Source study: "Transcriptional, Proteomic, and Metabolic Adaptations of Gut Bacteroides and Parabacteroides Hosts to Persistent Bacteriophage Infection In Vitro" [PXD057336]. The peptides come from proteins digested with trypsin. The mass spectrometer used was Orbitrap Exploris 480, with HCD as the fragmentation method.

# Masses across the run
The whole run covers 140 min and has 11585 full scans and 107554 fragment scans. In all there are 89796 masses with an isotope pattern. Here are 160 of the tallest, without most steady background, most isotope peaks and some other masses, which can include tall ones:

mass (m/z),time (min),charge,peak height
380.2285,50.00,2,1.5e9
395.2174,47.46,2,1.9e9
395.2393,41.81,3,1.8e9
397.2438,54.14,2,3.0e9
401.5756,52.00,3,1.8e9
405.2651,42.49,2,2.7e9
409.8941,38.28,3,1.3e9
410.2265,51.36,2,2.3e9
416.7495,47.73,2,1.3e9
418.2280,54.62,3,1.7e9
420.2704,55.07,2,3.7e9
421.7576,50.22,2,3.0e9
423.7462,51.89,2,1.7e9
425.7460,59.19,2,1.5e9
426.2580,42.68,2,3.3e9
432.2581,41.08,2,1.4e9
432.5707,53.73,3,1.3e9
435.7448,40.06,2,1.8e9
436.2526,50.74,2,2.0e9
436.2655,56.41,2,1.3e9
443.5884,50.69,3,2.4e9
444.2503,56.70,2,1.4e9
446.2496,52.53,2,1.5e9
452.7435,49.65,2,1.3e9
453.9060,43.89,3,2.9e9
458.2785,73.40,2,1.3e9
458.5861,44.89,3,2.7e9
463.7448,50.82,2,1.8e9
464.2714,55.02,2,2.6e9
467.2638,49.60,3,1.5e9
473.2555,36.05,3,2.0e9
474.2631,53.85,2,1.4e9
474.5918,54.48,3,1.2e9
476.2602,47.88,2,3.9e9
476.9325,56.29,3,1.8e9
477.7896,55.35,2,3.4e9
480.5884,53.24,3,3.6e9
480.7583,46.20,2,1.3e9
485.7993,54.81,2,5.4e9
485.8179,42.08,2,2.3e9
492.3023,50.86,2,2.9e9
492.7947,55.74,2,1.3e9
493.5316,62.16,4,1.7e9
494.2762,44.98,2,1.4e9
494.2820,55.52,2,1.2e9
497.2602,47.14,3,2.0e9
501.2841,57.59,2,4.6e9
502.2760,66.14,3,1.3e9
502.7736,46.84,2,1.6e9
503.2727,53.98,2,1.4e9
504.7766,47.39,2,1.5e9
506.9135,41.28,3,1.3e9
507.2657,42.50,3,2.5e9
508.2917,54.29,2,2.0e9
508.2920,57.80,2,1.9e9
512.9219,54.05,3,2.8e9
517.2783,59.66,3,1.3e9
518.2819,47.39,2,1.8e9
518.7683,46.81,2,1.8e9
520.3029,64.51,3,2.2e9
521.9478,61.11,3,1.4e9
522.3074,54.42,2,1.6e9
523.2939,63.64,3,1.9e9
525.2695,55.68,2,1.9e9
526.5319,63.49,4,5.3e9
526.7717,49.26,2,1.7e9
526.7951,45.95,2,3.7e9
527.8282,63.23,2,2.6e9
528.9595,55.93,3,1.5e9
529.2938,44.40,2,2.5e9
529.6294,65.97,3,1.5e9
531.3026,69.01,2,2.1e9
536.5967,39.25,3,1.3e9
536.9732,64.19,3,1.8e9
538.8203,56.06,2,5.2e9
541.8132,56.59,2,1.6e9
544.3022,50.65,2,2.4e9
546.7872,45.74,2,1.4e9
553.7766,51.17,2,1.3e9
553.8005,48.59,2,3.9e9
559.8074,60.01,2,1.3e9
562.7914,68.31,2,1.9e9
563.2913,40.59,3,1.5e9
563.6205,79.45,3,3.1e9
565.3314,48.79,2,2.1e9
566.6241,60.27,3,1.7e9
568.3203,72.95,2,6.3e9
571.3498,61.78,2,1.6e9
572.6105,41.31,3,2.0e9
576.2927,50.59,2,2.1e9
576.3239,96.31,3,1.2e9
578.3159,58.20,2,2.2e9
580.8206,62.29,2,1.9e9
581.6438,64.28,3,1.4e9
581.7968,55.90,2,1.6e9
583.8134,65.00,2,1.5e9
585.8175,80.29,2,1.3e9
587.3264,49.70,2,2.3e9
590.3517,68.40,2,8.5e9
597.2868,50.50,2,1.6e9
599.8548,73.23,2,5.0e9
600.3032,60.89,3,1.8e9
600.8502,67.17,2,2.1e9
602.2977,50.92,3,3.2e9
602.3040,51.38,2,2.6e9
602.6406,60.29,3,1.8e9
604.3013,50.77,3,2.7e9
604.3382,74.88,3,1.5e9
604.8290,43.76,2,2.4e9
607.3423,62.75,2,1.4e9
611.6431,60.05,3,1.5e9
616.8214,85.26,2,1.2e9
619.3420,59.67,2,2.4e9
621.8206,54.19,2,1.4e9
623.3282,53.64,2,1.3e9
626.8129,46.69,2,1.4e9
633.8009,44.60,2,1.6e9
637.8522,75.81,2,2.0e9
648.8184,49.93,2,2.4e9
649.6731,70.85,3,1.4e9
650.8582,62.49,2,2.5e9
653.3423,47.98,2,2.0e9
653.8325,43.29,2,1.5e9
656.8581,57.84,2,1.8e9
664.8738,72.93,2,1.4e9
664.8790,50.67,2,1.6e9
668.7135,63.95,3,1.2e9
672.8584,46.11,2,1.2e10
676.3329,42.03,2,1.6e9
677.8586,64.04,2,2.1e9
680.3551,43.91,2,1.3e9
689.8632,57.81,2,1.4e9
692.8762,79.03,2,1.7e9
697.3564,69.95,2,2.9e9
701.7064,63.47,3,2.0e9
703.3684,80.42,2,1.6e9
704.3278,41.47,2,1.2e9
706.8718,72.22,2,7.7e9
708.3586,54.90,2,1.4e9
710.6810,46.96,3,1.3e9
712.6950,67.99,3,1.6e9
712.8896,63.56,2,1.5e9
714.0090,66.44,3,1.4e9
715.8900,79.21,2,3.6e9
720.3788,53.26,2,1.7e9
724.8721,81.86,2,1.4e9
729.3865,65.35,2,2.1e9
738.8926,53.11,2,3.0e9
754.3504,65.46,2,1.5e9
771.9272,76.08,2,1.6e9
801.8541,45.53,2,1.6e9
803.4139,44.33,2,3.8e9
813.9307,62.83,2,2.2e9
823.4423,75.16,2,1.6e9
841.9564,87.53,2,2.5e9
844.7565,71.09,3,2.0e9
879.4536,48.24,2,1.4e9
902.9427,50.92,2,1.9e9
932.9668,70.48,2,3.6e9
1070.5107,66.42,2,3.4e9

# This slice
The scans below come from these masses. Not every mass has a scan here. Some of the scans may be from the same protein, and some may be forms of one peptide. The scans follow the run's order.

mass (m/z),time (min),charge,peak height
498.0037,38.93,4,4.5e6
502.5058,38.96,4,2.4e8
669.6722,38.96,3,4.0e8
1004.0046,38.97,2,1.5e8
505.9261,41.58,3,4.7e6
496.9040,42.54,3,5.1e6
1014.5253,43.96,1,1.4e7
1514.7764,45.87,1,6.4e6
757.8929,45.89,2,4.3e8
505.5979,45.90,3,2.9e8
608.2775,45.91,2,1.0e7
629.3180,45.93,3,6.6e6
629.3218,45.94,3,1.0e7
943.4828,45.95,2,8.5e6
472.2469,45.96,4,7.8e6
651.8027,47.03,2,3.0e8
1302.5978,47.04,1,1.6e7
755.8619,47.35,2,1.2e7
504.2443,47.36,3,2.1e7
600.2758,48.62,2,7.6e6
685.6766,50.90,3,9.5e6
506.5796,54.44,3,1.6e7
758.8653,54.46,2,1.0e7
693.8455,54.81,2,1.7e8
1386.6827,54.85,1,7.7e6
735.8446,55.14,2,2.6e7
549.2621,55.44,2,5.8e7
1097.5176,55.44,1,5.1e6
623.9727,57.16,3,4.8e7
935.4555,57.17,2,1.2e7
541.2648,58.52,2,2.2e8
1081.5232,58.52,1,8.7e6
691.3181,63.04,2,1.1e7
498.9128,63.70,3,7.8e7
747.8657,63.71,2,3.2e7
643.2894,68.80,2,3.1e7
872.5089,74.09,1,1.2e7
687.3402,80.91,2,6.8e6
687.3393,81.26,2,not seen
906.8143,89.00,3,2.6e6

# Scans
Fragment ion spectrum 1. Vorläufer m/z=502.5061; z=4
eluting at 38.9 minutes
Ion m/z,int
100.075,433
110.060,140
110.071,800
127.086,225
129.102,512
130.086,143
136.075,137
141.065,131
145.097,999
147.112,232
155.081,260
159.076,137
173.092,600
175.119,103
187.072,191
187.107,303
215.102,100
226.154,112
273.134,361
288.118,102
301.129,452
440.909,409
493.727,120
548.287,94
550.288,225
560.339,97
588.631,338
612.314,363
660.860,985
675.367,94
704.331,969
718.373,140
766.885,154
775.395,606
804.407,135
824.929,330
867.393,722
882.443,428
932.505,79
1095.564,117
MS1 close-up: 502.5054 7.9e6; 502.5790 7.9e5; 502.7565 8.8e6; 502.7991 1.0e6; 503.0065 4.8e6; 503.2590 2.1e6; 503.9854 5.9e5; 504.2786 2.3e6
First choice: ATADVNDPKYKEDQATLK (confident, 99%)
Fragment matches: a2 at 145.10 | y11^2 at 660.86 | y13^2 at 775.40 | b2 at 173.09 | y1-18 at 129.10 | y15^2 at 882.44 | y11^3 at 440.91 | y16^3 at 612.31 | y15^3 at 588.63 | y14^2 at 824.93 | int. DV-28 at 187.11 | b2-18 at 155.08 | y1 at 147.11 | y14^3 at 550.29 | int. AD at 187.07 | y13-17^2 at 766.89 | y1-17 at 130.09 | y12^2 at 718.37 | imm(Y) at 136.08 | int. AD-28 at 159.08 | y7 at 804.41 | y9 at 1095.56 | int. PK at 226.15 | int. TAD at 288.12 | int. DV at 215.10 | y5 at 560.34 | y9^2 at 548.29 | y6 at 675.37 | y8 at 932.51

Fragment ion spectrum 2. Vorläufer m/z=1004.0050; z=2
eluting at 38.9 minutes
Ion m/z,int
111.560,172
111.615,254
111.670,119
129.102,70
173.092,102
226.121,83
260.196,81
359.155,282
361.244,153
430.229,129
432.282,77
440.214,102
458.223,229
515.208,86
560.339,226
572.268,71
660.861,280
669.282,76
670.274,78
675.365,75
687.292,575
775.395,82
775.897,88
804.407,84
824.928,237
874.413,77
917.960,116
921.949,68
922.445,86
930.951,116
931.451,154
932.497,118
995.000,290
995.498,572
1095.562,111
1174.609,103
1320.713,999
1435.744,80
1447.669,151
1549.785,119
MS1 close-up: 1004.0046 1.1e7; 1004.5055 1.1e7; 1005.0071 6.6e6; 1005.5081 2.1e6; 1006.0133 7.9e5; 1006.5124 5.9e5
Same neutral mass as scan 1, at another charge and at about the same time. Shared peaks include that scan's y5, y6, y7, y8, y9, y11^2, y13^2 and y14^2.
First choice: ATADVNDPKYKEDQATLK (confident, 99%)
Fragment matches: y11 at 1320.71 | b7 at 687.29 | p-17^2 at 995.50 | p-18^2 at 995.00 | b4 at 359.16 | y11^2 at 660.86 | y14^2 at 824.93 | b5 at 458.22 | y5 at 560.34 | b17^2 M+1 at 931.45 | y3 at 361.24 | b13 at 1447.67 | a5 at 430.23 | y13 at 1549.79 | y8 at 932.50 | b17^2 at 930.95 | y16^2 at 917.96 | y9 at 1095.56 | b5-18 at 440.21 | b2 at 173.09 | y13^2 M+1 at 775.90 | b17-17^2 at 922.45 | y7 at 804.41 | b3-18 at 226.12 | y13^2 at 775.40 | y2 at 260.20 | y12 at 1435.74 | y4 at 432.28 | b16^2 at 874.41 | b7-18 at 669.28 | y6 at 675.37 | b6 at 572.27 | y1-18 at 129.10 | b17-18^2 at 921.95

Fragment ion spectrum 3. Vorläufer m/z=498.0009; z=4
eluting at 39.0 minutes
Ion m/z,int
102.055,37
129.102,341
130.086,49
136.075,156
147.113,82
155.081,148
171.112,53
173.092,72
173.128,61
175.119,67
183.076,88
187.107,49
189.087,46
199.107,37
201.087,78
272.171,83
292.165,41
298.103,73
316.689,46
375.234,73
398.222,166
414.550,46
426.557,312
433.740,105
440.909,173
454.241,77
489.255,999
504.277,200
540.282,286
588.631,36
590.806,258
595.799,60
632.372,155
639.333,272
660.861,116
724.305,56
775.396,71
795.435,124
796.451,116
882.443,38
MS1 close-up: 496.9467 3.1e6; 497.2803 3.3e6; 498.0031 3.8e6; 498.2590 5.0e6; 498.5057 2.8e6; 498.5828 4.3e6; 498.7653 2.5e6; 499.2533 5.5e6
First choice: ATAD[Dehydrated]VNDPKYKEDQATLK (unlikely, 25%); else AT[Dehydrated]ADVNDPKYKEDQATLK (unlikely, 10%)
The doubt is over which residue is modified.
Fragment matches for the first candidate: y1-18 at 129.10 | y11^3 at 440.91 | imm(Y) at 136.08 | b2-18 at 155.08 | y11^2 at 660.86 | y1 at 147.11 | b2 at 173.09 | y13^2 at 775.40 | y1-17 at 130.09 | imm(E) at 102.06

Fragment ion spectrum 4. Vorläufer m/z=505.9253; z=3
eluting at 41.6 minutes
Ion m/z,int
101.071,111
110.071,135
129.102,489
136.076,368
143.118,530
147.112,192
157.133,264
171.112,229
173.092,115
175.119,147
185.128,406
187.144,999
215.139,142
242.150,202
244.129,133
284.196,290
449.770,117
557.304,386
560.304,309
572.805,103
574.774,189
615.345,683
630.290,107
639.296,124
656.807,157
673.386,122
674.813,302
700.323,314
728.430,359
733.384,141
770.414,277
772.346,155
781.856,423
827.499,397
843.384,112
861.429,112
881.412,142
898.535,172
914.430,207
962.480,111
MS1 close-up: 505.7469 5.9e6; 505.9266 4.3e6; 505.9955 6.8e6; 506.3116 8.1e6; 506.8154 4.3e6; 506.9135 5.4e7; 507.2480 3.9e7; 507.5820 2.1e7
First choice: KEQEAADALN[Deamidated]NAIK (possible, 45%); else KEQEAADALNN[Deamidated]AIK (possible, 40%)
The doubt is over which residue is modified.
Fragment matches for the first candidate: y1-18 at 129.10 | y5 at 560.30 | y1 at 147.11 | b7 at 772.35 | y6 at 673.39 | b8 at 843.38 | imm(Q) at 101.07

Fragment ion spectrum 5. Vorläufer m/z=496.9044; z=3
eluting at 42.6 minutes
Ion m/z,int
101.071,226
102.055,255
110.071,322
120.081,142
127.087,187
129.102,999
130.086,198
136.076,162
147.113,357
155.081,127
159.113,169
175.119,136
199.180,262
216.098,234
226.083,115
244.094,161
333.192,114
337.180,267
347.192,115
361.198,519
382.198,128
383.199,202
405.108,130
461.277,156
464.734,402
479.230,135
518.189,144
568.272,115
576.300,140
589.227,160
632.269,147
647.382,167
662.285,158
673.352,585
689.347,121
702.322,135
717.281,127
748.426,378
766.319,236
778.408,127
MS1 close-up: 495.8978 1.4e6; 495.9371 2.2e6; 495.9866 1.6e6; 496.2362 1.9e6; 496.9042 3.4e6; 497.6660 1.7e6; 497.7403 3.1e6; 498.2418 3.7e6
First choice: C[Carbamidomethyl]DELAQVPN[Deamidated]EKGK (probable, 85%)
Fragment matches: y1-18 at 129.10 | y6 at 673.35 | y1 at 147.11 | y6^2 at 337.18 | imm(E) at 102.06 | imm(Q) at 101.07 | y1-17 at 130.09 | b5 at 589.23 | y4 at 461.28 | b4 at 518.19 | y5 at 576.30 | b3 at 405.11 | b6 at 717.28

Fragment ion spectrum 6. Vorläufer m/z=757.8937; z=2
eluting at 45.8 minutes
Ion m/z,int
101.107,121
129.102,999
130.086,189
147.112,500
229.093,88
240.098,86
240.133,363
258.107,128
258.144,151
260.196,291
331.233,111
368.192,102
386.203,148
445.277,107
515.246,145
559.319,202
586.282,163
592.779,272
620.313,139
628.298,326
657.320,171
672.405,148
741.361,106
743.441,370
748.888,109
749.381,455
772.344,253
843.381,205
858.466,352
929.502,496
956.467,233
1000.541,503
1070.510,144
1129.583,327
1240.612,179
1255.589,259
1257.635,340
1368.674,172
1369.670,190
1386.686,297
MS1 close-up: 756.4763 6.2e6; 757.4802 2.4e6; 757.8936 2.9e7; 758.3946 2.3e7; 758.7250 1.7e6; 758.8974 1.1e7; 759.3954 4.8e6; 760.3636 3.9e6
First choice: KEQEAADALNNAIK (confident, 99%)
Fragment matches: y1-18 at 129.10 | y10 at 1000.54 | y1 at 147.11 | y9 at 929.50 | p-17^2 at 749.38 | y7 at 743.44 | b2-18 at 240.13 | y8 at 858.47 | y12 at 1257.64 | y11 at 1129.58 | b12^2 at 628.30 | y13 at 1386.69 | y2 at 260.20 | b11^2 at 592.78 | b12 at 1255.59 | b7 at 772.34 | b9 at 956.47 | b8 at 843.38 | y5 at 559.32 | b13 M+1 at 1369.67 | y1-17 at 130.09 | y12-17 at 1240.61 | b13 at 1368.67 | b6 at 657.32 | b5 at 586.28 | b2 at 258.14 | b3 at 386.20 | y6 at 672.41 | b4 at 515.25 | b10 at 1070.51 | y12-18^2 at 620.31 | int. EQ at 258.11 | a1 at 101.11 | y3 at 331.23 | p-18^2 at 748.89 | y4 at 445.28 | b3-18 at 368.19 | int. NN at 229.09 | int. EQ-18 at 240.10

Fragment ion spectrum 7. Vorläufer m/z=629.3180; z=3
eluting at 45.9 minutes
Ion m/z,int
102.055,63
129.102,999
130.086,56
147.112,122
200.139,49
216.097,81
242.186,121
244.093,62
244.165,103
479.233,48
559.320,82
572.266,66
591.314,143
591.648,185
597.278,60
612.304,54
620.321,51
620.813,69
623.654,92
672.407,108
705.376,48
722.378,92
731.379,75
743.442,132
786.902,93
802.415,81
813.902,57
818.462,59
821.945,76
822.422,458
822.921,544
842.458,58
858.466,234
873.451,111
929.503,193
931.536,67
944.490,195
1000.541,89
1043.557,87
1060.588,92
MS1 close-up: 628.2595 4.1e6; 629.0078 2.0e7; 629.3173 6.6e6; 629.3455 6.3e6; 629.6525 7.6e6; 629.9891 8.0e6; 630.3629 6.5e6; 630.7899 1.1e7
Relative to scan 6, this peptide measures about 371.16 Da heavier. The peaks in common include scan 6's y1, y5, y6, y7, y8, y9 and y10.
First choice: NEKKEQEAADALNNAIK (probable, 90%)
Fragment matches: y1-18 at 129.10 | y8 at 858.47 | y9 at 929.50 | y16^3 M+1 at 591.65 | y16^3 at 591.31 | y7 at 743.44 | y1 at 147.11 | y6 at 672.41 | p-17^3 at 623.65 | y10 at 1000.54 | y5 at 559.32 | a2 at 216.10 | y15^2 at 821.95 | y12-17^2 at 620.81 | b10^2 at 572.27 | imm(E) at 102.06 | b2 at 244.09 | y1-17 at 130.09 | b5-17 at 612.30 | y12-18^2 at 620.32 | b8^2 at 479.23
Further peaks fit a co-eluting peptide: LKAESEALVAAANKEQGR [z=3] - b2 at 242.19 | y6 at 731.38 | y7 at 802.42 | b8 at 842.46 | y8 at 873.45 | y9 at 944.49 | y10 at 1043.56

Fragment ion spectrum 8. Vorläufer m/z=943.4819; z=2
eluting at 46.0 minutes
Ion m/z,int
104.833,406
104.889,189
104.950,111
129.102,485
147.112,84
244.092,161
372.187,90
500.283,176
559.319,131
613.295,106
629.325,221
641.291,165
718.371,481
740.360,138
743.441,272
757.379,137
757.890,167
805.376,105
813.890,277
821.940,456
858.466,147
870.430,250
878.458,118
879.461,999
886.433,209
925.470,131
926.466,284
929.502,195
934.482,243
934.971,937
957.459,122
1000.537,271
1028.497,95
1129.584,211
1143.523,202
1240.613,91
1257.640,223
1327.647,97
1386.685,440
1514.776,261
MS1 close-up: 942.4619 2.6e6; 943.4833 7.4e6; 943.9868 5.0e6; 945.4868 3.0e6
The same neutral mass as scan 7, at another charge and at about the same time. Recurring here: that scan's b2, y1, y5, y7, y8, y9, y10 and y15^2.
First choice: NEKKEQEAADALNNAIK (confident, 99%)
Fragment matches: p-17^2 at 934.97 | y1-18 at 129.10 | y15^2 at 821.94 | y13 at 1386.69 | b15^2 at 813.89 | y7 at 743.44 | y10 at 1000.54 | y14 at 1514.78 | b16^2 at 870.43 | p-18^2 at 934.48 | y12 at 1257.64 | b5 at 629.33 | y11 at 1129.58 | b10 at 1143.52 | y9 at 929.50 | b4 at 500.28 | y14^2 at 757.89 | b2 at 244.09 | y8 at 858.47 | b6-17 at 740.36 | b6 at 757.38 | y5 at 559.32 | b8 at 957.46 | b15-17^2 at 805.38 | b12 at 1327.65 | b9 at 1028.50 | y12-17 at 1240.61 | b3 at 372.19 | y1 at 147.11

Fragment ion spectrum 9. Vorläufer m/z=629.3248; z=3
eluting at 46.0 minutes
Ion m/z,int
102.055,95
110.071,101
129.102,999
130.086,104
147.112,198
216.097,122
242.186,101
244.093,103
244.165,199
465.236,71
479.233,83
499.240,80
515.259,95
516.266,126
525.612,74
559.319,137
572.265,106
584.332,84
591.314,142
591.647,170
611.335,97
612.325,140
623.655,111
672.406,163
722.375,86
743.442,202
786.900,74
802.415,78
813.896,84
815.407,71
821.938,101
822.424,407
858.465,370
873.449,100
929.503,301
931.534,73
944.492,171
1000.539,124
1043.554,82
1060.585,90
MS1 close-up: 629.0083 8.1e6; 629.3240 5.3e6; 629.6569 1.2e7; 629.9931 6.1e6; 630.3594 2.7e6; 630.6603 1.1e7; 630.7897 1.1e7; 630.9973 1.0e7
The same neutral mass as scan 8, at another charge and at about the same time. The peaks in common include scan 8's b15^2, y1, y5, y7, y8, y9, y10 and y15^2.
First choice: NEKKEQEAADALNNAIK (confident, 99%)
Fragment matches: y1-18 at 129.10 | y8 at 858.47 | y9 at 929.50 | y7 at 743.44 | y1 at 147.11 | y16^3 M+1 at 591.65 | y6 at 672.41 | y16^3 at 591.31 | y5 at 559.32 | y10 at 1000.54 | a2 at 216.10 | p-17^3 at 623.66 | b10^2 at 572.27 | y1-17 at 130.09 | b2 at 244.09 | y15^2 at 821.94 | imm(E) at 102.06 | b15^2 at 813.90 | b8^2 at 479.23
Further peaks fit a co-eluting peptide: LKAESEALVAAANKEQGR [z=3] - b2 at 242.19 | y7 at 802.42 | y8 at 873.45 | y9 at 944.49 | y10 at 1043.55

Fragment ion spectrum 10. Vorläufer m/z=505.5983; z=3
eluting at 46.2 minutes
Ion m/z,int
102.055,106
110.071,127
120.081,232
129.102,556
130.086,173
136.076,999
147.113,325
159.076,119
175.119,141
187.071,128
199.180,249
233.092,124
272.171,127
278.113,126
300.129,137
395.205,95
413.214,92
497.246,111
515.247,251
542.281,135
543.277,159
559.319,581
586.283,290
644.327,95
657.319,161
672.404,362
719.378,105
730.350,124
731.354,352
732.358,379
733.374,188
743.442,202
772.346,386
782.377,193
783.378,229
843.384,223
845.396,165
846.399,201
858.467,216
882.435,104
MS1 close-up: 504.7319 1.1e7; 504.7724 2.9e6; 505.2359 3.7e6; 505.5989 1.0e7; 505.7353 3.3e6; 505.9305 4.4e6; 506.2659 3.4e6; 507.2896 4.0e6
The same neutral mass as scan 6, in a different charge state and at about the same time. Recurring here: that scan's b6, b7, b8, y1, y5, y6, y7 and y8.
First choice: KEQEAADALNNAIK (confident, 99%)
Fragment matches: y5 at 559.32 | y1-18 at 129.10 | b7 at 772.35 | y6 at 672.40 | y1 at 147.11 | b5 at 586.28 | b4 at 515.25 | b8 at 843.38 | y8 at 858.47 | y7 at 743.44 | y1-17 at 130.09 | b6 at 657.32 | int. NNA at 300.13 | imm(E) at 102.06 | int. ALNN at 413.21

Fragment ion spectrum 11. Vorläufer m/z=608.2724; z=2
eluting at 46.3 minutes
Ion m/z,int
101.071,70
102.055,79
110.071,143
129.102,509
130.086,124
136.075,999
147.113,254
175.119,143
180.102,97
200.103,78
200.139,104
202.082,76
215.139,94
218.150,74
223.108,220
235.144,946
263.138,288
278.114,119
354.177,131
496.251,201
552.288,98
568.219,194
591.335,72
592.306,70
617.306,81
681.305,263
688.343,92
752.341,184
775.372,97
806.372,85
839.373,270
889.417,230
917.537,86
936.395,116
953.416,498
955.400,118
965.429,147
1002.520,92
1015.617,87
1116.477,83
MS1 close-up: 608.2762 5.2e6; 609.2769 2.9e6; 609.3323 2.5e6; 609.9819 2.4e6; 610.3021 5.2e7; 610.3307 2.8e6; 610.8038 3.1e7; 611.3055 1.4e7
First choice: VYNSALNM[Oxidation]C[Carbamidomethyl]K (probable, 90%)
Fragment matches: imm(Y) at 136.08 | a2 at 235.14 | y1-18 at 129.10 | y8 at 953.42 | b2 at 263.14 | y7 at 839.37 | y5 at 681.31 | y1 at 147.11 | y8-64 at 889.42 | y4 at 568.22 | y6 at 752.34 | y1-17 at 130.09 | int. YN at 278.11 | y8-17 at 936.40 | y7-64 at 775.37 | y6-64 at 688.34 | y9 at 1116.48 | y5-64 at 617.31 | int. NS at 202.08

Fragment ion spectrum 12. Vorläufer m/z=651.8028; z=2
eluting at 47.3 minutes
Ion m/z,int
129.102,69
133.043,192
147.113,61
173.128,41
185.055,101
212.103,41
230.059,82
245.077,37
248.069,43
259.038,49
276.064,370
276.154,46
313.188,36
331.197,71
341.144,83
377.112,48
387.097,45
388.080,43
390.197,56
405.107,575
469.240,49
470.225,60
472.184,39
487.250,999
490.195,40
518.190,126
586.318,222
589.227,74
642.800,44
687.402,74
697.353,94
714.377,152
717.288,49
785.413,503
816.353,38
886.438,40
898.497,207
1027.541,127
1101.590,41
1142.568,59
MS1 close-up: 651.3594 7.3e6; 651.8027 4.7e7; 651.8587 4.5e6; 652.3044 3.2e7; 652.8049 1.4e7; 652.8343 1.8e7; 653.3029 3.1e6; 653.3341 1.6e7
Relative to scan 5, this peptide measures about 186.10 Da lighter. The peaks in common include that scan's b3, b4, b5, b6 and y1. Shifted by that mass: scan 5's y5 to 390.20 (y3 here), y6 to 487.25 (y4 here).
First choice: C[Carbamidomethyl]DELAQVPNEK (confident, 99%)
Fragment matches: y4 at 487.25 | b3 at 405.11 | y7 at 785.41 | b2 at 276.06 | y5 at 586.32 | y8 at 898.50 | a1 at 133.04 | y6 at 714.38 | y9 at 1027.54 | b4 at 518.19 | y6-17 at 697.35 | int. PNE at 341.14 | b5 at 589.23 | y1-18 at 129.10 | y1 at 147.11 | y4-17 at 470.23 | y10 at 1142.57 | y3 at 390.20 | y4-18 at 469.24 | b6 at 717.29 | a3 at 377.11 | y2 at 276.15 | b3-18 at 387.10 | p-18^2 at 642.80 | a2 at 248.07 | int. PN at 212.10 | a4 at 490.20 | b7 at 816.35 | int. DE at 245.08 | int. LAQ at 313.19

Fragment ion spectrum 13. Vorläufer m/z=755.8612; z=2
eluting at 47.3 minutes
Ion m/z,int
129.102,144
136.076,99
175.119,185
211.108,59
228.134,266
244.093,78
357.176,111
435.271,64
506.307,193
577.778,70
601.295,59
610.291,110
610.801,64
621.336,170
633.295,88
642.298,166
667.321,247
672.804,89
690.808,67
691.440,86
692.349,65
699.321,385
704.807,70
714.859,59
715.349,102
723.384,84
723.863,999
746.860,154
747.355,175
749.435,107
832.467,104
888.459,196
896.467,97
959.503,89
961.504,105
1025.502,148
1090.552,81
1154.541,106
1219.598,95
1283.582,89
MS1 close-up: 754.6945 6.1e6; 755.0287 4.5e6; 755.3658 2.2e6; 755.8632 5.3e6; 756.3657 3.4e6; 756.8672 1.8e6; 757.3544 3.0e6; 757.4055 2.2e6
First choice: INEEEM[Oxidation]KDAFLR (confident, 99%)
Fragment matches: p-64^2 at 723.86 | y11^2 at 699.32 | b2 at 228.13 | y11-64^2 at 667.32 | y4 at 506.31 | y1 at 175.12 | p-17^2 at 747.36 | y5 at 621.34 | y10^2 at 642.30 | p-18^2 at 746.86 | y8 at 1025.50 | b3 at 357.18 | y6 at 749.44 | y9 at 1154.54 | y8-64 at 961.50 | y7-64 at 832.47 | y7 at 896.47 | y10-64 at 1219.60 | y10 at 1283.58 | y10-18^2 at 633.30 | y9-64 at 1090.55 | int. NE at 244.09 | y9^2 at 577.78 | y11-17^2 at 690.81 | y3 at 435.27 | b2-17 at 211.11

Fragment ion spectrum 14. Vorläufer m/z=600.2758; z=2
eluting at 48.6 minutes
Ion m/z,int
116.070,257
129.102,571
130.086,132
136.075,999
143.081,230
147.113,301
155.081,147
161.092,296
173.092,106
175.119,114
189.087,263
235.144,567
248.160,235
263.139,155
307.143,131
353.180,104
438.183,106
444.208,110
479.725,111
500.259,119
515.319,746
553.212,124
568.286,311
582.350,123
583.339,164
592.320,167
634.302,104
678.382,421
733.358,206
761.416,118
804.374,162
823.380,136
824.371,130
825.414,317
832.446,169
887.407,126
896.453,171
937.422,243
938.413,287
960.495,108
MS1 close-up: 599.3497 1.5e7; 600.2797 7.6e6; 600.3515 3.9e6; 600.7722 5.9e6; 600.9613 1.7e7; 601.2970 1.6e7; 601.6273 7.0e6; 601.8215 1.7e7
Compared with scan 11, this peptide measures about 15.99 Da lighter. The peaks in common include scan 11's b2 and y1. Moved by the same mass: scan 11's y7 to 823.38, y8 to 937.42.
First choice: VYNSALNMC[Carbamidomethyl]K (probable, 90%)
Fragment matches: imm(Y) at 136.08 | y1-18 at 129.10 | a2 at 235.14 | y1 at 147.11 | y8 at 937.42 | b2 at 263.14 | y7 at 823.38 | y1-17 at 130.09 | y2 at 307.14 | y3 at 438.18
Further peaks fit a co-eluting peptide: STTDKAEATAM[Oxidation]YPGITK [z=3] - b2 at 189.09 | y2 at 248.16 | y5 at 515.32 | y6 at 678.38 | b8 at 804.37 | y7 at 825.41 | y8 at 896.45

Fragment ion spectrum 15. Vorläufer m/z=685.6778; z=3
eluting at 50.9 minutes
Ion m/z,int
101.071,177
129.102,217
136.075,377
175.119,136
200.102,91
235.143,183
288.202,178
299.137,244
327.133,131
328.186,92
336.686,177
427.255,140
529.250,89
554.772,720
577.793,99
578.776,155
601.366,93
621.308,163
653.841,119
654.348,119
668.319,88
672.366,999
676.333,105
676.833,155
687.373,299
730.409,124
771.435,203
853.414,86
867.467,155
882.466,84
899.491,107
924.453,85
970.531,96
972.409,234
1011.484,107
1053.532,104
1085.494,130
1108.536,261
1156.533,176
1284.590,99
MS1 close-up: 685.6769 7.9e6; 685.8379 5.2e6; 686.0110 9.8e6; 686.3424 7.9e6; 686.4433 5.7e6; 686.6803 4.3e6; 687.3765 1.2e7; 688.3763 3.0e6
First choice: YYLKC[Carbamidomethyl]DELAQVPNEKGK (probable, 90%)
Fragment matches: y6 at 672.37 | imm(Y) at 136.08 | a2 at 299.14 | b7 at 972.41 | y1-18 at 129.10 | y7 at 771.44 | y6^2 at 336.69 | imm(Q) at 101.07 | b9 at 1156.53 | b2 at 327.13 | b8 at 1085.49 | y8 at 899.49 | b10 at 1284.59 | y9 at 970.53 | int. AQ at 200.10 | y8-17 at 882.47
Further peaks fit a co-eluting peptide: YVPSAFNSQTTR [z=2] - y1 at 175.12 | y7 at 853.41 | y8 at 924.45 | y9 at 1011.48 | y10 at 1108.54

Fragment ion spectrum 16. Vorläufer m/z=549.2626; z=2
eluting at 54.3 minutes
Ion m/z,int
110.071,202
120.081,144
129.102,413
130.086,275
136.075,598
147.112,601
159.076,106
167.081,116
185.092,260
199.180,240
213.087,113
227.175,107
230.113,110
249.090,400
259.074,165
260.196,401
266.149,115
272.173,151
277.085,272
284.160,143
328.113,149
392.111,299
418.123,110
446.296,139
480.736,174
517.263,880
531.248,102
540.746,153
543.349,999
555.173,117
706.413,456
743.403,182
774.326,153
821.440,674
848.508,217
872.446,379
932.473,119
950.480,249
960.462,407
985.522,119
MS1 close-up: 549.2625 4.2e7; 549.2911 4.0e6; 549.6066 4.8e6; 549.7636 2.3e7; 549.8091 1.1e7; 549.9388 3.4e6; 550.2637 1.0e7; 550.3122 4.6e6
First choice: M[Oxidation]EDYPSVLK (confident, 99%)
Fragment matches: y5 at 543.35 | p-64^2 at 517.26 | y7 at 821.44 | y1 at 147.11 | imm(Y) at 136.08 | y6 at 706.41 | y1-18 at 129.10 | y2 at 260.20 | a2 at 249.09 | b3 at 392.11 | y1-17 at 130.09 | b2 at 277.09 | int. PS at 185.09 | y8 at 950.48 | b2-18 at 259.07 | b7-64 at 774.33 | p-17^2 at 540.75 | b3-64 at 328.11 | int. PSV at 284.16 | y4 at 446.30 | y8-18 at 932.47 | b4 at 555.17 | int. PS-18 at 167.08 | int. PSV-18 at 266.15 | b2-64 at 213.09

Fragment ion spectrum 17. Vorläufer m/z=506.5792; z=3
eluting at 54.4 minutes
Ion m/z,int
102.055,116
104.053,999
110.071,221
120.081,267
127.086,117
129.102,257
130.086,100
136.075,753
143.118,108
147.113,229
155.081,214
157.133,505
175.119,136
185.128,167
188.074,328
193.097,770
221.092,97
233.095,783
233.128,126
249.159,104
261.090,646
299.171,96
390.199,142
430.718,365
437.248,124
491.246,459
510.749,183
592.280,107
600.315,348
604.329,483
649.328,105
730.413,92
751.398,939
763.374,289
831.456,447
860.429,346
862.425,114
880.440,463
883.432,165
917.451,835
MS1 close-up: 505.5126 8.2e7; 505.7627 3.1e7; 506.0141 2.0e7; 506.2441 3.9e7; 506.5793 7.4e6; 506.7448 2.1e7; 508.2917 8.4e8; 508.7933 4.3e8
First choice: GYLYHNMYTNLK at M+1 (probable, 85%)
Fragment matches: imm(M) at 104.05 | a2 at 193.10 | imm(Y) at 136.08 | y1-18 at 129.10 | y1 at 147.11 | imm(H) at 110.07 | y8^2 at 510.75 | y7 at 883.43 | y9^2 at 592.28 | y1-17 at 130.09 | b2 at 221.09

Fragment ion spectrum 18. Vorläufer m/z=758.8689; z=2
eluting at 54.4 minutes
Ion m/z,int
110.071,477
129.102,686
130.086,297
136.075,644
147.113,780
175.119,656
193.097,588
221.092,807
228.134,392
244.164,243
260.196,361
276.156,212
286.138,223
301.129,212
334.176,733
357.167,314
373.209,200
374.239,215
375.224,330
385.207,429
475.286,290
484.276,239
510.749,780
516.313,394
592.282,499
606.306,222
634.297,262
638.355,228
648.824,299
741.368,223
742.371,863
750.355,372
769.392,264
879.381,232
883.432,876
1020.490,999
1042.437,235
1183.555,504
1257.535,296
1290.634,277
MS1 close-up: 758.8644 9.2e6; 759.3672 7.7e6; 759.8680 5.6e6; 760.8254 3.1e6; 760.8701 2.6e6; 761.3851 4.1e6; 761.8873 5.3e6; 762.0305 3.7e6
First choice: GYLYHNMYTNLK (confident, 99%)
Fragment matches: y8 at 1020.49 | y7 at 883.43 | b2 at 221.09 | y1 at 147.11 | y8^2 at 510.75 | b3 at 334.18 | y1-18 at 129.10 | imm(Y) at 136.08 | a2 at 193.10 | y9 at 1183.56 | y9^2 at 592.28 | imm(H) at 110.07 | int. NL at 228.13 | p-17^2 at 750.36 | y2 at 260.20 | y10^2 at 648.82 | y1-17 at 130.09 | b10 at 1257.54 | y4 at 475.29 | y6 at 769.39 | b5 at 634.30 | b8 at 1042.44 | b7 at 879.38 | y5 at 638.36 | a5 at 606.31 | y3 at 374.24 | int. YH at 301.13

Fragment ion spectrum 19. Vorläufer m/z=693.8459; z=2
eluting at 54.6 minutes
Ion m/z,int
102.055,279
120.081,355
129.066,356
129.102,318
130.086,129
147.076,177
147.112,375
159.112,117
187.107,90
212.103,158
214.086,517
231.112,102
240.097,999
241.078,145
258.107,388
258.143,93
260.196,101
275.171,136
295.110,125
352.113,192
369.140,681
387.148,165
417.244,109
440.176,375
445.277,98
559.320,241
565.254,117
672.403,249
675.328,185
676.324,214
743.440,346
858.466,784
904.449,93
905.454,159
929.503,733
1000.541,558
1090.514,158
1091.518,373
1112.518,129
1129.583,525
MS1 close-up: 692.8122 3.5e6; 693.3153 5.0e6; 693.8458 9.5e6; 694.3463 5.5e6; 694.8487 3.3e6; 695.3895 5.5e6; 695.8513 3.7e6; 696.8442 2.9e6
Against scan 6, the neutral mass is about 128.10 Da lighter. Shared peaks include scan 6's y4, y5, y6, y7, y8, y9, y10 and y11. Moved by the same mass: scan 6's b3 to 258.11 (b2 here), b4 to 387.15 (b3 here).
First choice: EQEAADALNNAIK (confident, 99%)
Fragment matches: b2-18 at 240.10 | y8 at 858.47 | y9 at 929.50 | b3-18 at 369.14 | y10 at 1000.54 | y11 at 1129.58 | b2 at 258.11 | b4-18 at 440.18 | y1 at 147.11 | y7 at 743.44 | y1-18 at 129.10 | a1 at 102.06 | y6 at 672.40 | y5 at 559.32 | b3 at 387.15 | y1-17 at 130.09 | y2 at 260.20 | y4 at 445.28

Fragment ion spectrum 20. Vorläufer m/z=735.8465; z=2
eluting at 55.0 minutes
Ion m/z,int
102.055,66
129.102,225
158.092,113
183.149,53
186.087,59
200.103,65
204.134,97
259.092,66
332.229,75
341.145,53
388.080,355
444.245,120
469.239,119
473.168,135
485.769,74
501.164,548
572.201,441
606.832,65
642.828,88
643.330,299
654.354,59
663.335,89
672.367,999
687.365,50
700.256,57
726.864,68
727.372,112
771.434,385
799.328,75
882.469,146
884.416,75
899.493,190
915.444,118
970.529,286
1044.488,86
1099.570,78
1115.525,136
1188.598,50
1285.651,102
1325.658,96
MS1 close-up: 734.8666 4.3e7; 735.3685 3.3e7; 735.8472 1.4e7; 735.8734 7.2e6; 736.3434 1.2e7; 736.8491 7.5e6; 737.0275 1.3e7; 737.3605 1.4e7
Relative to scan 15, the neutral mass is about 584.33 Da lighter. Shared peaks include scan 15's y6, y7, y8 and y9. Moved by the same mass: that scan's b7 to 388.08 (b3 here), b8 to 501.16 (b4 here), b9 to 572.20 (b5 here), b10 to 700.26 (b6 here).
First choice: C[Pyro-carbamidomethyl]DELAQVPNEKGK (likely, 75%)
Fragment matches: y6 at 672.37 | b4 at 501.16 | b5 at 572.20 | y7 at 771.43 | b3 at 388.08 | y9 at 970.53 | y1-18 at 129.10 | y8 at 899.49 | y8-17 at 882.47 | a4 at 473.17 | y4-17 at 444.25 | int. PNEK at 469.24 | y2 at 204.13 | b7 at 799.33 | y3 at 332.23 | y9^2 at 485.77 | imm(E) at 102.06 | y11^2 at 606.83 | int. AQ at 200.10 | y6-18 at 654.35 | b6 at 700.26 | int. PNE at 341.15

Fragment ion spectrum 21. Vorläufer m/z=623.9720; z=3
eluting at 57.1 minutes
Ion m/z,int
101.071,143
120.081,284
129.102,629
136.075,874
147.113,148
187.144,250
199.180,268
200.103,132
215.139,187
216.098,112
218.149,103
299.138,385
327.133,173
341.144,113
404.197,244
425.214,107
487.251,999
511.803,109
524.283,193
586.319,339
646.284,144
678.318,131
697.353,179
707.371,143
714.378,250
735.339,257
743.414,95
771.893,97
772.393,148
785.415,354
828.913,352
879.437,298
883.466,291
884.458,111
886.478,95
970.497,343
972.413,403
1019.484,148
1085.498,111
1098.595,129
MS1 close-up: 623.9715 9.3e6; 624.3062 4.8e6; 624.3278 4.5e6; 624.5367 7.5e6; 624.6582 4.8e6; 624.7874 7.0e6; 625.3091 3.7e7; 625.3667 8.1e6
Relative to scan 15, this peptide measures about 185.12 Da lighter. The peaks in common include that scan's b2, b7 and b8. Shifted by that mass: scan 15's y6 to 487.25 (y4 here), y7 to 586.32 (y5 here), y8 to 714.38 (y6 here), y9 to 785.42 (y7 here).
First choice: YYLKC[Carbamidomethyl]DELAQVPNEK (confident, 99%)
Fragment matches: y4 at 487.25 | imm(Y) at 136.08 | y1-18 at 129.10 | b7 at 972.41 | a2 at 299.14 | y7 at 785.42 | y5 at 586.32 | y6 at 714.38 | y6-17 at 697.35 | b2 at 327.13 | y13^2 at 772.39 | y1 at 147.11 | imm(Q) at 101.07 | int. AQ at 200.10 | int. PNE at 341.14 | b8 at 1085.50
Further peaks fit a co-eluting peptide: LTNESDIKSPYVVSYR [z=3] - b2 at 215.14 | y3 at 425.21 | y4 at 524.28 | y7 at 883.47 | y8 at 970.50 | y9 at 1098.60

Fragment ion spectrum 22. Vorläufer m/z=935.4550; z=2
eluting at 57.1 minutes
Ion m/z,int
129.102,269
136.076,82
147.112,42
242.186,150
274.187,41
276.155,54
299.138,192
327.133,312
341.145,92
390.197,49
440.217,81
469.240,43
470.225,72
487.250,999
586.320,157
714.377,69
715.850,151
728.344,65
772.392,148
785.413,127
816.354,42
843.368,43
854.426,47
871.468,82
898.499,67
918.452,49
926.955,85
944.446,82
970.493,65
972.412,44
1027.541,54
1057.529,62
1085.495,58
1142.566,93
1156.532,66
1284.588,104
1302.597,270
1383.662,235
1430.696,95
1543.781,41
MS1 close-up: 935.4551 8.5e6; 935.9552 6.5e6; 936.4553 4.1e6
Same neutral mass as scan 21, in a different charge state and at about the same time. Recurring here: scan 21's b7, b8, y1, y4, y5, y6, y7 and y13^2.
First choice: YYLKC[Carbamidomethyl]DELAQVPNEK (confident, 99%)
Fragment matches: y4 at 487.25 | b2 at 327.13 | y11 at 1302.60 | y1-18 at 129.10 | b11 at 1383.66 | a2 at 299.14 | y5 at 586.32 | y12^2 at 715.85 | int. LK at 242.19 | y13^2 at 772.39 | y7 at 785.41 | b10 at 1284.59 | y12 at 1430.70 | y10 at 1142.57 | int. PNE at 341.15 | imm(Y) at 136.08 | b3 at 440.22 | y4-17 at 470.23 | y6 at 714.38 | y8 at 898.50 | b9 at 1156.53 | b5 at 728.34 | b8 at 1085.50 | y2 at 276.16 | y9 at 1027.54 | y3 at 390.20 | b7 at 972.41 | b6 at 843.37 | y4-18 at 469.24 | y1 at 147.11 | y13 at 1543.78

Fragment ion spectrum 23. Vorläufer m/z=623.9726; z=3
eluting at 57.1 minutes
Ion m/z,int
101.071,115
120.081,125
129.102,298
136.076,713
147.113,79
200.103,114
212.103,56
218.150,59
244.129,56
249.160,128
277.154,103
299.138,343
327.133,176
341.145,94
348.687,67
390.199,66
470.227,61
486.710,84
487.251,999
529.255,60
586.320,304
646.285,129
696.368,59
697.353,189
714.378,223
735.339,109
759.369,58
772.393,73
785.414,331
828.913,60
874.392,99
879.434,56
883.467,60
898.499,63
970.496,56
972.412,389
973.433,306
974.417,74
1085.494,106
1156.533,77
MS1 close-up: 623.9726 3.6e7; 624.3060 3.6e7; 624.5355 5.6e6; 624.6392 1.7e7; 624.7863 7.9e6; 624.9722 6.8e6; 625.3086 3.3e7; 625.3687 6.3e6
The same neutral mass as scan 22, at another charge and at about the same time. The peaks in common include that scan's y1, y3, y4, y5, y6, y7, y8 and y13^2.
First choice: YYLKC[Carbamidomethyl]DELAQVPNEK (confident, 99%)
Fragment matches: y4 at 487.25 | imm(Y) at 136.08 | b7 at 972.41 | a2 at 299.14 | y7 at 785.41 | y5 at 586.32 | y1-18 at 129.10 | y6 at 714.38 | y6-17 at 697.35 | b2 at 327.13 | int. YL-28 at 249.16 | imm(Q) at 101.07 | int. AQ at 200.10 | b8 at 1085.49 | int. YL at 277.15 | int. PNE at 341.15 | b7^2 at 486.71 | y1 at 147.11 | b9 at 1156.53 | y13^2 at 772.39 | y6-18^2 at 348.69 | y3 at 390.20 | y8 at 898.50 | y4-17 at 470.23 | y6-18 at 696.37 | int. PN at 212.10 | y4^2 at 244.13

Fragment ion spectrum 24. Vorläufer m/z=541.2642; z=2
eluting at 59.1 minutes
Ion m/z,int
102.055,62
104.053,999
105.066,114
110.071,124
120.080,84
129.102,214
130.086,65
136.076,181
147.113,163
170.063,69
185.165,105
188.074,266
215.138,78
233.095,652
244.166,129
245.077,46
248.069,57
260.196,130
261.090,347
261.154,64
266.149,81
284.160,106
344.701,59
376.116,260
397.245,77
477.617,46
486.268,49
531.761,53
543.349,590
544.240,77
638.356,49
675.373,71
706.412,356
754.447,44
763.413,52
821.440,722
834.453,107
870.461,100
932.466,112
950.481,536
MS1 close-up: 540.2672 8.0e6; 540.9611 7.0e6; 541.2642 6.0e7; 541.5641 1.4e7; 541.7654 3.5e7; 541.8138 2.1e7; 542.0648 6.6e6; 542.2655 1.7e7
Compared with scan 16, the neutral mass is about 16.00 Da lighter. Shared peaks include that scan's y1, y2, y5, y6, y7 and y8. Shifted by that mass: scan 16's b2 to 261.09, b3 to 376.12.
First choice: MEDYPSVLK (confident, 99%)
Fragment matches: imm(M) at 104.05 | y7 at 821.44 | a2 at 233.10 | y5 at 543.35 | y8 at 950.48 | y6 at 706.41 | b2 at 261.09 | b3 at 376.12 | y1-18 at 129.10 | imm(Y) at 136.08 | y1 at 147.11 | y2 at 260.20 | y8-18 at 932.47 | int. PSV at 284.16 | int. PSV-18 at 266.15 | y4-17^2 at 215.14 | int. PSVL at 397.25 | y1-17 at 130.09 | imm(E) at 102.06 | y6-18^2 at 344.70 | int. ED at 245.08

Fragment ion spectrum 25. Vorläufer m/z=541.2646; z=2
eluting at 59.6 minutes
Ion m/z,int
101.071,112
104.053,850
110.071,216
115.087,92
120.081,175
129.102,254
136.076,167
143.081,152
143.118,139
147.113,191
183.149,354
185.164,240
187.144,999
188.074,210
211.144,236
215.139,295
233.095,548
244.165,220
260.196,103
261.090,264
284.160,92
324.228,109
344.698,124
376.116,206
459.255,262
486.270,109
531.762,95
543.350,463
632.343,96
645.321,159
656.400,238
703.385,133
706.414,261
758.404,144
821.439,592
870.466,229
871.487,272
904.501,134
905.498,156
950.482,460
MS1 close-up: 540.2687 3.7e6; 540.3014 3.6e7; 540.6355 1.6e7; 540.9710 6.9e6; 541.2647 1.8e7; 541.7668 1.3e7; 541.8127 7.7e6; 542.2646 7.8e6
Same precursor as scan 24 and at about the same time. Recurring here: that scan's b2, b3, y1, y2, y5, y6, y7 and y8.
First choice: MEDYPSVLK (confident, 99%)
Fragment matches: imm(M) at 104.05 | y7 at 821.44 | a2 at 233.10 | y5 at 543.35 | y8 at 950.48 | y4-17^2 at 215.14 | b2 at 261.09 | y6 at 706.41 | y1-18 at 129.10 | b3 at 376.12 | y1 at 147.11 | imm(Y) at 136.08 | y2 at 260.20 | int. PSV at 284.16

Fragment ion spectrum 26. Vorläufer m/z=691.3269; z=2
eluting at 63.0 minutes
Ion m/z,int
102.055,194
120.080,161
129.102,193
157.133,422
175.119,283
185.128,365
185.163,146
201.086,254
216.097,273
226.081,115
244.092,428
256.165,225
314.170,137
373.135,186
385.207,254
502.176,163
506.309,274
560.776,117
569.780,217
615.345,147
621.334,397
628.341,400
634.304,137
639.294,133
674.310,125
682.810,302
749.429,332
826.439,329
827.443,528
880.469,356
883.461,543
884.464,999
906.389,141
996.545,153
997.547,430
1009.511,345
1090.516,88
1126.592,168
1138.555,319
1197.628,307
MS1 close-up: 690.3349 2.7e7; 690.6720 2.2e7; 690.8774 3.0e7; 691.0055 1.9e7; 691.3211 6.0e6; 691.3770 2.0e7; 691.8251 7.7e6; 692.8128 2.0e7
Relative to scan 13, this peptide measures about 129.07 Da lighter. Recurring here: that scan's y1, y4, y5 and y6.
First choice: NEEEMKDAFLR (confident, 99%)
Fragment matches: b2 at 244.09 | y5 at 621.33 | y7 at 880.47 | y8 at 1009.51 | y6 at 749.43 | y9 at 1138.56 | p-17^2 at 682.81 | y1 at 175.12 | y4 at 506.31 | a2 at 216.10 | y9^2 at 569.78 | imm(E) at 102.06 | b3 at 373.14 | b4 at 502.18 | imm(F) at 120.08 | y10^2 at 634.30 | y9-18^2 at 560.78 | b2-18 at 226.08

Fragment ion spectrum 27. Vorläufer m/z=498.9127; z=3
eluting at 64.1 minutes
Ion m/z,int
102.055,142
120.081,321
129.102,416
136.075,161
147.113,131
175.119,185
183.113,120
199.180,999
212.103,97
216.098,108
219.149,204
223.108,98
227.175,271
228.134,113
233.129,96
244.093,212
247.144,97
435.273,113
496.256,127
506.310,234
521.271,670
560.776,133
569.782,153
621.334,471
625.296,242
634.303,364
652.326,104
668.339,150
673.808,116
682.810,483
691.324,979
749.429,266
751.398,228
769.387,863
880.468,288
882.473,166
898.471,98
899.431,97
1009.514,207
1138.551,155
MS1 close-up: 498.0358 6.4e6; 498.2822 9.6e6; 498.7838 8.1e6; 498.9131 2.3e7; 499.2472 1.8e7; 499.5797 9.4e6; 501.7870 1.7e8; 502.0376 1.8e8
Against scan 13, the neutral mass is about 15.99 Da lighter. The peaks in common include scan 13's b2, y1, y3, y4, y5 and y6. Shifted by that mass, divided by the ion's charge: scan 13's y7 to 880.47, y8 to 1009.51, y9 to 1138.55, y9^2 to 569.78, y10^2 to 634.30.
First choice: INEEEMKDAFLR (confident, 99%)
Fragment matches: y11^2 at 691.32 | y11-17^2 at 682.81 | y5 at 621.33 | y10^2 at 634.30 | imm(F) at 120.08 | y7 at 880.47 | y6 at 749.43 | y10-18^2 at 625.30 | y4 at 506.31 | int. NE at 244.09 | y8 at 1009.51 | y1 at 175.12 | y9 at 1138.55 | y9^2 at 569.78 | imm(E) at 102.06 | y9-18^2 at 560.78 | y8-18^2 at 496.26 | y3 at 435.27 | b2 at 228.13 | int. NE-28 at 216.10
Further peaks fit a co-eluting peptide: IITFPNYK [z=2] - y1 at 147.11 | b2 at 227.18 | y4 at 521.27 | y5 at 668.34 | y6 at 769.39 | y7 at 882.47

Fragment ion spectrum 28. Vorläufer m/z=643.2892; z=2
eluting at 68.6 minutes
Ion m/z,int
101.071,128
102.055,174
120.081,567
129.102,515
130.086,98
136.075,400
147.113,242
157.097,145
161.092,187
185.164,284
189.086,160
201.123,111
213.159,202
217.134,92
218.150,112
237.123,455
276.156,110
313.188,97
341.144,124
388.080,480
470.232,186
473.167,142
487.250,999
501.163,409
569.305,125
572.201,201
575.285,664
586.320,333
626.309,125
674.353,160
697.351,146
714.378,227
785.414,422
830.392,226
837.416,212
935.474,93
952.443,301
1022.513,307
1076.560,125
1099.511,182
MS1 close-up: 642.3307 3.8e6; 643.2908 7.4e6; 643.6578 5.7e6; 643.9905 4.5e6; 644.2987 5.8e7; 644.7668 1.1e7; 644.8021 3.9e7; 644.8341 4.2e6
Compared with scan 12, the neutral mass is about 17.03 Da lighter. Recurring here: scan 12's y1, y2, y4, y5, y6 and y7. Moved by the same mass: that scan's b3 to 388.08, b4 to 501.16, b5 to 572.20.
First choice: C[Pyro-carbamidomethyl]DELAQVPNEK (likely, 70%)
Fragment matches: y4 at 487.25 | y1-18 at 129.10 | b3 at 388.08 | y7 at 785.41 | b4 at 501.16 | y5 at 586.32 | y1 at 147.11 | y6 at 714.38 | b5 at 572.20 | imm(E) at 102.06 | y6-17 at 697.35 | a4 at 473.17 | imm(Q) at 101.07 | int. PNE at 341.14 | y2 at 276.16 | y1-17 at 130.09 | int. LAQ at 313.19

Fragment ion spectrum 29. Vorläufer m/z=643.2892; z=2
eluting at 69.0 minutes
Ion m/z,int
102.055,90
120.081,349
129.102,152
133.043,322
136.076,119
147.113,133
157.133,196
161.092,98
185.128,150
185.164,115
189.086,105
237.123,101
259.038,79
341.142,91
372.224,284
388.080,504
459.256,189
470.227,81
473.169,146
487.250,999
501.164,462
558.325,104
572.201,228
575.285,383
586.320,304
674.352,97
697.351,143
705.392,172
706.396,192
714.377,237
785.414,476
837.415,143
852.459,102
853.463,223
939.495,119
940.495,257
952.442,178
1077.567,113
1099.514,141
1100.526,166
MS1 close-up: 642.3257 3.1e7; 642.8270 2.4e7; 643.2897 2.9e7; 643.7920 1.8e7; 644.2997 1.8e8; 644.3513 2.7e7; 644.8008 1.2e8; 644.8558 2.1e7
Against scan 12, this peptide measures about 17.03 Da lighter. Shared peaks include scan 12's y1, y4, y5, y6 and y7. Moved by the same mass: scan 12's b2 to 259.04, b3 to 388.08, b4 to 501.16, b5 to 572.20.
First choice: C[Pyro-carbamidomethyl]DELAQVPNEK (likely, 75%)
Fragment matches: y4 at 487.25 | b3 at 388.08 | y7 at 785.41 | b4 at 501.16 | y5 at 586.32 | y6 at 714.38 | b5 at 572.20 | int. LA-28 at 157.13 | y1-18 at 129.10 | int. LA at 185.13 | a4 at 473.17 | y6-17 at 697.35 | y1 at 147.11 | imm(E) at 102.06 | y4-17 at 470.23 | b2 at 259.04

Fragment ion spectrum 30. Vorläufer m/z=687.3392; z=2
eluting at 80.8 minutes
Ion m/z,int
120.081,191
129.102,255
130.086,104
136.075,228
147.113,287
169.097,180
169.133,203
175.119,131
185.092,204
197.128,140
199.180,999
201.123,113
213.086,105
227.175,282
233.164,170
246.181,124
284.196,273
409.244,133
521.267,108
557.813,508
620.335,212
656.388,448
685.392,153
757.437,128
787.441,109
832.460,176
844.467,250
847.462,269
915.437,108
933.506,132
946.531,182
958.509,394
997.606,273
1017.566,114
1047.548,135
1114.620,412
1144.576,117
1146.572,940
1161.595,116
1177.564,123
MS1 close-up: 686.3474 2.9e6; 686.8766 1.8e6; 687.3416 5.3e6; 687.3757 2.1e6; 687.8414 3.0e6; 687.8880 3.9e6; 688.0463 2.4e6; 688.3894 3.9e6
First choice: DPNNTFYLYVK (confident, 99%)
Fragment matches: y1 at 147.11 | y1-18 at 129.10 | imm(Y) at 136.08 | a2 at 185.09 | imm(F) at 120.08 | y6 at 832.46 | y5 at 685.39 | y8 at 1047.55 | y3 at 409.24 | y7 at 933.51 | y2 at 246.18 | y9-17 at 1144.58 | y9 at 1161.60 | b2 at 213.09 | y1-17 at 130.09
Further peaks fit a co-eluting peptide: IIGMNSTPVVWR [z=2] - y1 at 175.12 | b2 at 227.18 | b3 at 284.20 | y5 at 656.39 | y6 at 757.44 | y7 at 844.47 | y8 at 958.51 | y10 at 1146.57

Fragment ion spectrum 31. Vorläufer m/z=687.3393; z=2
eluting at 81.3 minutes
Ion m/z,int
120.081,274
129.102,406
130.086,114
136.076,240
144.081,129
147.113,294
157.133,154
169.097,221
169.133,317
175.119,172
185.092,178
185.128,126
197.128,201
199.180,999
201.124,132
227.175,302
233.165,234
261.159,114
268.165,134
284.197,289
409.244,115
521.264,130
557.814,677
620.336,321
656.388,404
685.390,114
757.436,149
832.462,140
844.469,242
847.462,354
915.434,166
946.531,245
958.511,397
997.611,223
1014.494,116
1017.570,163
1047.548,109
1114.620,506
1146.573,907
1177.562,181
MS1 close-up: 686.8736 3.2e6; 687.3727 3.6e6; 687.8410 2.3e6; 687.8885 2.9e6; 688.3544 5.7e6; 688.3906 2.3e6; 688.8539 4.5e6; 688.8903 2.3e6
The same precursor as scan 30 and at about the same time. Recurring here: scan 30's y1, y3, y5, y6 and y8.
First choice: DPNNTFYLYVK (probable, 90%)
Fragment matches: y1-18 at 129.10 | y1 at 147.11 | imm(F) at 120.08 | imm(Y) at 136.08 | a2 at 185.09 | y6 at 832.46 | y3 at 409.24 | y1-17 at 130.09 | y5 at 685.39 | y8 at 1047.55
Further peaks fit a co-eluting peptide: IIGMNSTPVVWR [z=2] - y1 at 175.12 | b2 at 227.18 | b3 at 284.20 | y5 at 656.39 | y6 at 757.44 | y7 at 844.47 | y8 at 958.51 | y10 at 1146.57

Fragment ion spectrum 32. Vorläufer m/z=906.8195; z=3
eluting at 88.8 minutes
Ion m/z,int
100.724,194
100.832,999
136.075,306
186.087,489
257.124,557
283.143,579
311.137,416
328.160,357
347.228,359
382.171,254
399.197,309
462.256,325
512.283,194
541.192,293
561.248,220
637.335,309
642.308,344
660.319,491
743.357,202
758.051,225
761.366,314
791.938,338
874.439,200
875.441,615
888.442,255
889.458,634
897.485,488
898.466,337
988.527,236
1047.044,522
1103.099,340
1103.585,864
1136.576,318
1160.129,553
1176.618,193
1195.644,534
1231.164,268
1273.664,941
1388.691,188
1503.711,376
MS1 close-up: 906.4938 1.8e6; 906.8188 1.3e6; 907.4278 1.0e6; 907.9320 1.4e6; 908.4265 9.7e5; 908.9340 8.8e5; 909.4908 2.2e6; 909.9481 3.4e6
First choice: ANAAAIIAERPNLIN[Deamidated]GGIQYYNLEK at M+1 (possible, 60%); else ANAAAIIAERPN[Deamidated]LINGGIQYYNLEK at M+1 (unlikely, 10%); else ANAAAIIAERPNLINGGIQYYN[Deamidated]LEK at M+1 (unlikely, 10%); else ANAAAIIAERPNLINGGIQ[Deamidated]YYNLEK at M+1 (unlikely, 5%)
Fragment matches for the first candidate: y19^2 at 1103.59 | b3 at 257.12 | y20^2 at 1160.13 | y21^2 at 1195.64 | y18^2 at 1047.04 | b2 at 186.09 | b4-17 at 311.14 | b4 at 328.16 | b5 at 399.20 | imm(Y) at 136.08 | y22^2 at 1231.16 | b5-17 at 382.17 | b6 at 512.28

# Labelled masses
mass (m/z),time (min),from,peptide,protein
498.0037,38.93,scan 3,ATAD[Dehydrated]VNDPKYKEDQATLK (only a guess),"Uncharacterized protein (A0A412Y3U2), if the peptide is right"
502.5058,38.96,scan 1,ATADVNDPKYKEDQATLK,Uncharacterized protein (A0A412Y3U2)
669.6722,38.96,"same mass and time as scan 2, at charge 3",ATADVNDPKYKEDQATLK,Uncharacterized protein (A0A412Y3U2)
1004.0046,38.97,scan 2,ATADVNDPKYKEDQATLK,Uncharacterized protein (A0A412Y3U2)
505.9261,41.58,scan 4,KEQEAADALN[Deamidated]NAIK (only a guess),"Uncharacterized protein (A0A412Y3U2), if the peptide is right"
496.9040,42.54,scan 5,C[Carbamidomethyl]DELAQVPN[Deamidated]EKGK,Uncharacterized protein (A0A412Y3U2)
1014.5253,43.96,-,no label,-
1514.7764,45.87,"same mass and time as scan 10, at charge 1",KEQEAADALNNAIK,Uncharacterized protein (A0A412Y3U2)
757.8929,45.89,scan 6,KEQEAADALNNAIK,Uncharacterized protein (A0A412Y3U2)
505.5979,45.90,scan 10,KEQEAADALNNAIK,Uncharacterized protein (A0A412Y3U2)
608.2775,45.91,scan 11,VYNSALNM[Oxidation]C[Carbamidomethyl]K,Uncharacterized protein (A0A412Y3U2)
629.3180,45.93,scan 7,NEKKEQEAADALNNAIK,Uncharacterized protein (A0A412Y3U2)
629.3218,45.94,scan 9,NEKKEQEAADALNNAIK,Uncharacterized protein (A0A412Y3U2)
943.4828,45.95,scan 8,NEKKEQEAADALNNAIK,Uncharacterized protein (A0A412Y3U2)
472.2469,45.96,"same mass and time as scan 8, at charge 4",NEKKEQEAADALNNAIK,Uncharacterized protein (A0A412Y3U2)
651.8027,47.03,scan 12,C[Carbamidomethyl]DELAQVPNEK,Uncharacterized protein (A0A412Y3U2)
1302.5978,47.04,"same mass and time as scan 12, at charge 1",C[Carbamidomethyl]DELAQVPNEK,Uncharacterized protein (A0A412Y3U2)
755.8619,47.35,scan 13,INEEEM[Oxidation]KDAFLR,Uncharacterized protein (A0A412Y3U2)
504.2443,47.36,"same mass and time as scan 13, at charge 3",INEEEM[Oxidation]KDAFLR,Uncharacterized protein (A0A412Y3U2)
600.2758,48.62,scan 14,VYNSALNMC[Carbamidomethyl]K,Uncharacterized protein (A0A412Y3U2)
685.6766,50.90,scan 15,YYLKC[Carbamidomethyl]DELAQVPNEKGK,Uncharacterized protein (A0A412Y3U2)
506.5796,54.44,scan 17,GYLYHNMYTNLK at M+1,Uncharacterized protein (A0A412Y3U2)
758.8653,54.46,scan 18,GYLYHNMYTNLK,Uncharacterized protein (A0A412Y3U2)
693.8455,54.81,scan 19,EQEAADALNNAIK,Uncharacterized protein (A0A412Y3U2)
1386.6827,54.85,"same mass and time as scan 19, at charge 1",EQEAADALNNAIK,Uncharacterized protein (A0A412Y3U2)
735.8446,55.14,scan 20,C[Pyro-carbamidomethyl]DELAQVPNEKGK (uncertain),"Uncharacterized protein (A0A412Y3U2), if the peptide is right"
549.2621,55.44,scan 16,M[Oxidation]EDYPSVLK,Uncharacterized protein (A0A412Y3U2)
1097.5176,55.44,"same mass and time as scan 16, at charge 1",M[Oxidation]EDYPSVLK,Uncharacterized protein (A0A412Y3U2)
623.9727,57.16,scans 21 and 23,YYLKC[Carbamidomethyl]DELAQVPNEK,Uncharacterized protein (A0A412Y3U2)
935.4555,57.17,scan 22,YYLKC[Carbamidomethyl]DELAQVPNEK,Uncharacterized protein (A0A412Y3U2)
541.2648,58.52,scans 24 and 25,MEDYPSVLK,Uncharacterized protein (A0A412Y3U2)
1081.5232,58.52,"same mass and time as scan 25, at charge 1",MEDYPSVLK,Uncharacterized protein (A0A412Y3U2)
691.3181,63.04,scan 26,NEEEMKDAFLR,Uncharacterized protein (A0A412Y3U2)
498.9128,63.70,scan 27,INEEEMKDAFLR,Uncharacterized protein (A0A412Y3U2)
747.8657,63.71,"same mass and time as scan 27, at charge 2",INEEEMKDAFLR,Uncharacterized protein (A0A412Y3U2)
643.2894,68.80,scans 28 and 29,C[Pyro-carbamidomethyl]DELAQVPNEK (uncertain),"Uncharacterized protein (A0A412Y3U2), if the peptide is right"
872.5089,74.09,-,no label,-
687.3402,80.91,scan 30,DPNNTFYLYVK,Uncharacterized protein (A0A412Y3U2)
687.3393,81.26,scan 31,DPNNTFYLYVK,Uncharacterized protein (A0A412Y3U2)
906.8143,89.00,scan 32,ANAAAIIAERPNLIN[Deamidated]GGIQYYNLEK at M+1 (uncertain),Uncharacterized protein (A0A412Y3U2)

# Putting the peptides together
- Scans 1, 2, 5, 6, 7, 8, 9, 10, 11, 12, 13, 14, 15, 16, 17, 18, 19, 21, 22, 23, 24, 25, 26, 27, 30, 31 and 32: 15 peptides of Uncharacterized protein (DWW10_15405, A0A412Y3U2, Bacteroides intestinalis). These scans cover residues 87-98, 106-132, 140-164, 210-218, 295-334 and 368-385 of its 434 residues. Scans 3, 4, 20, 28 and 29 may belong here too.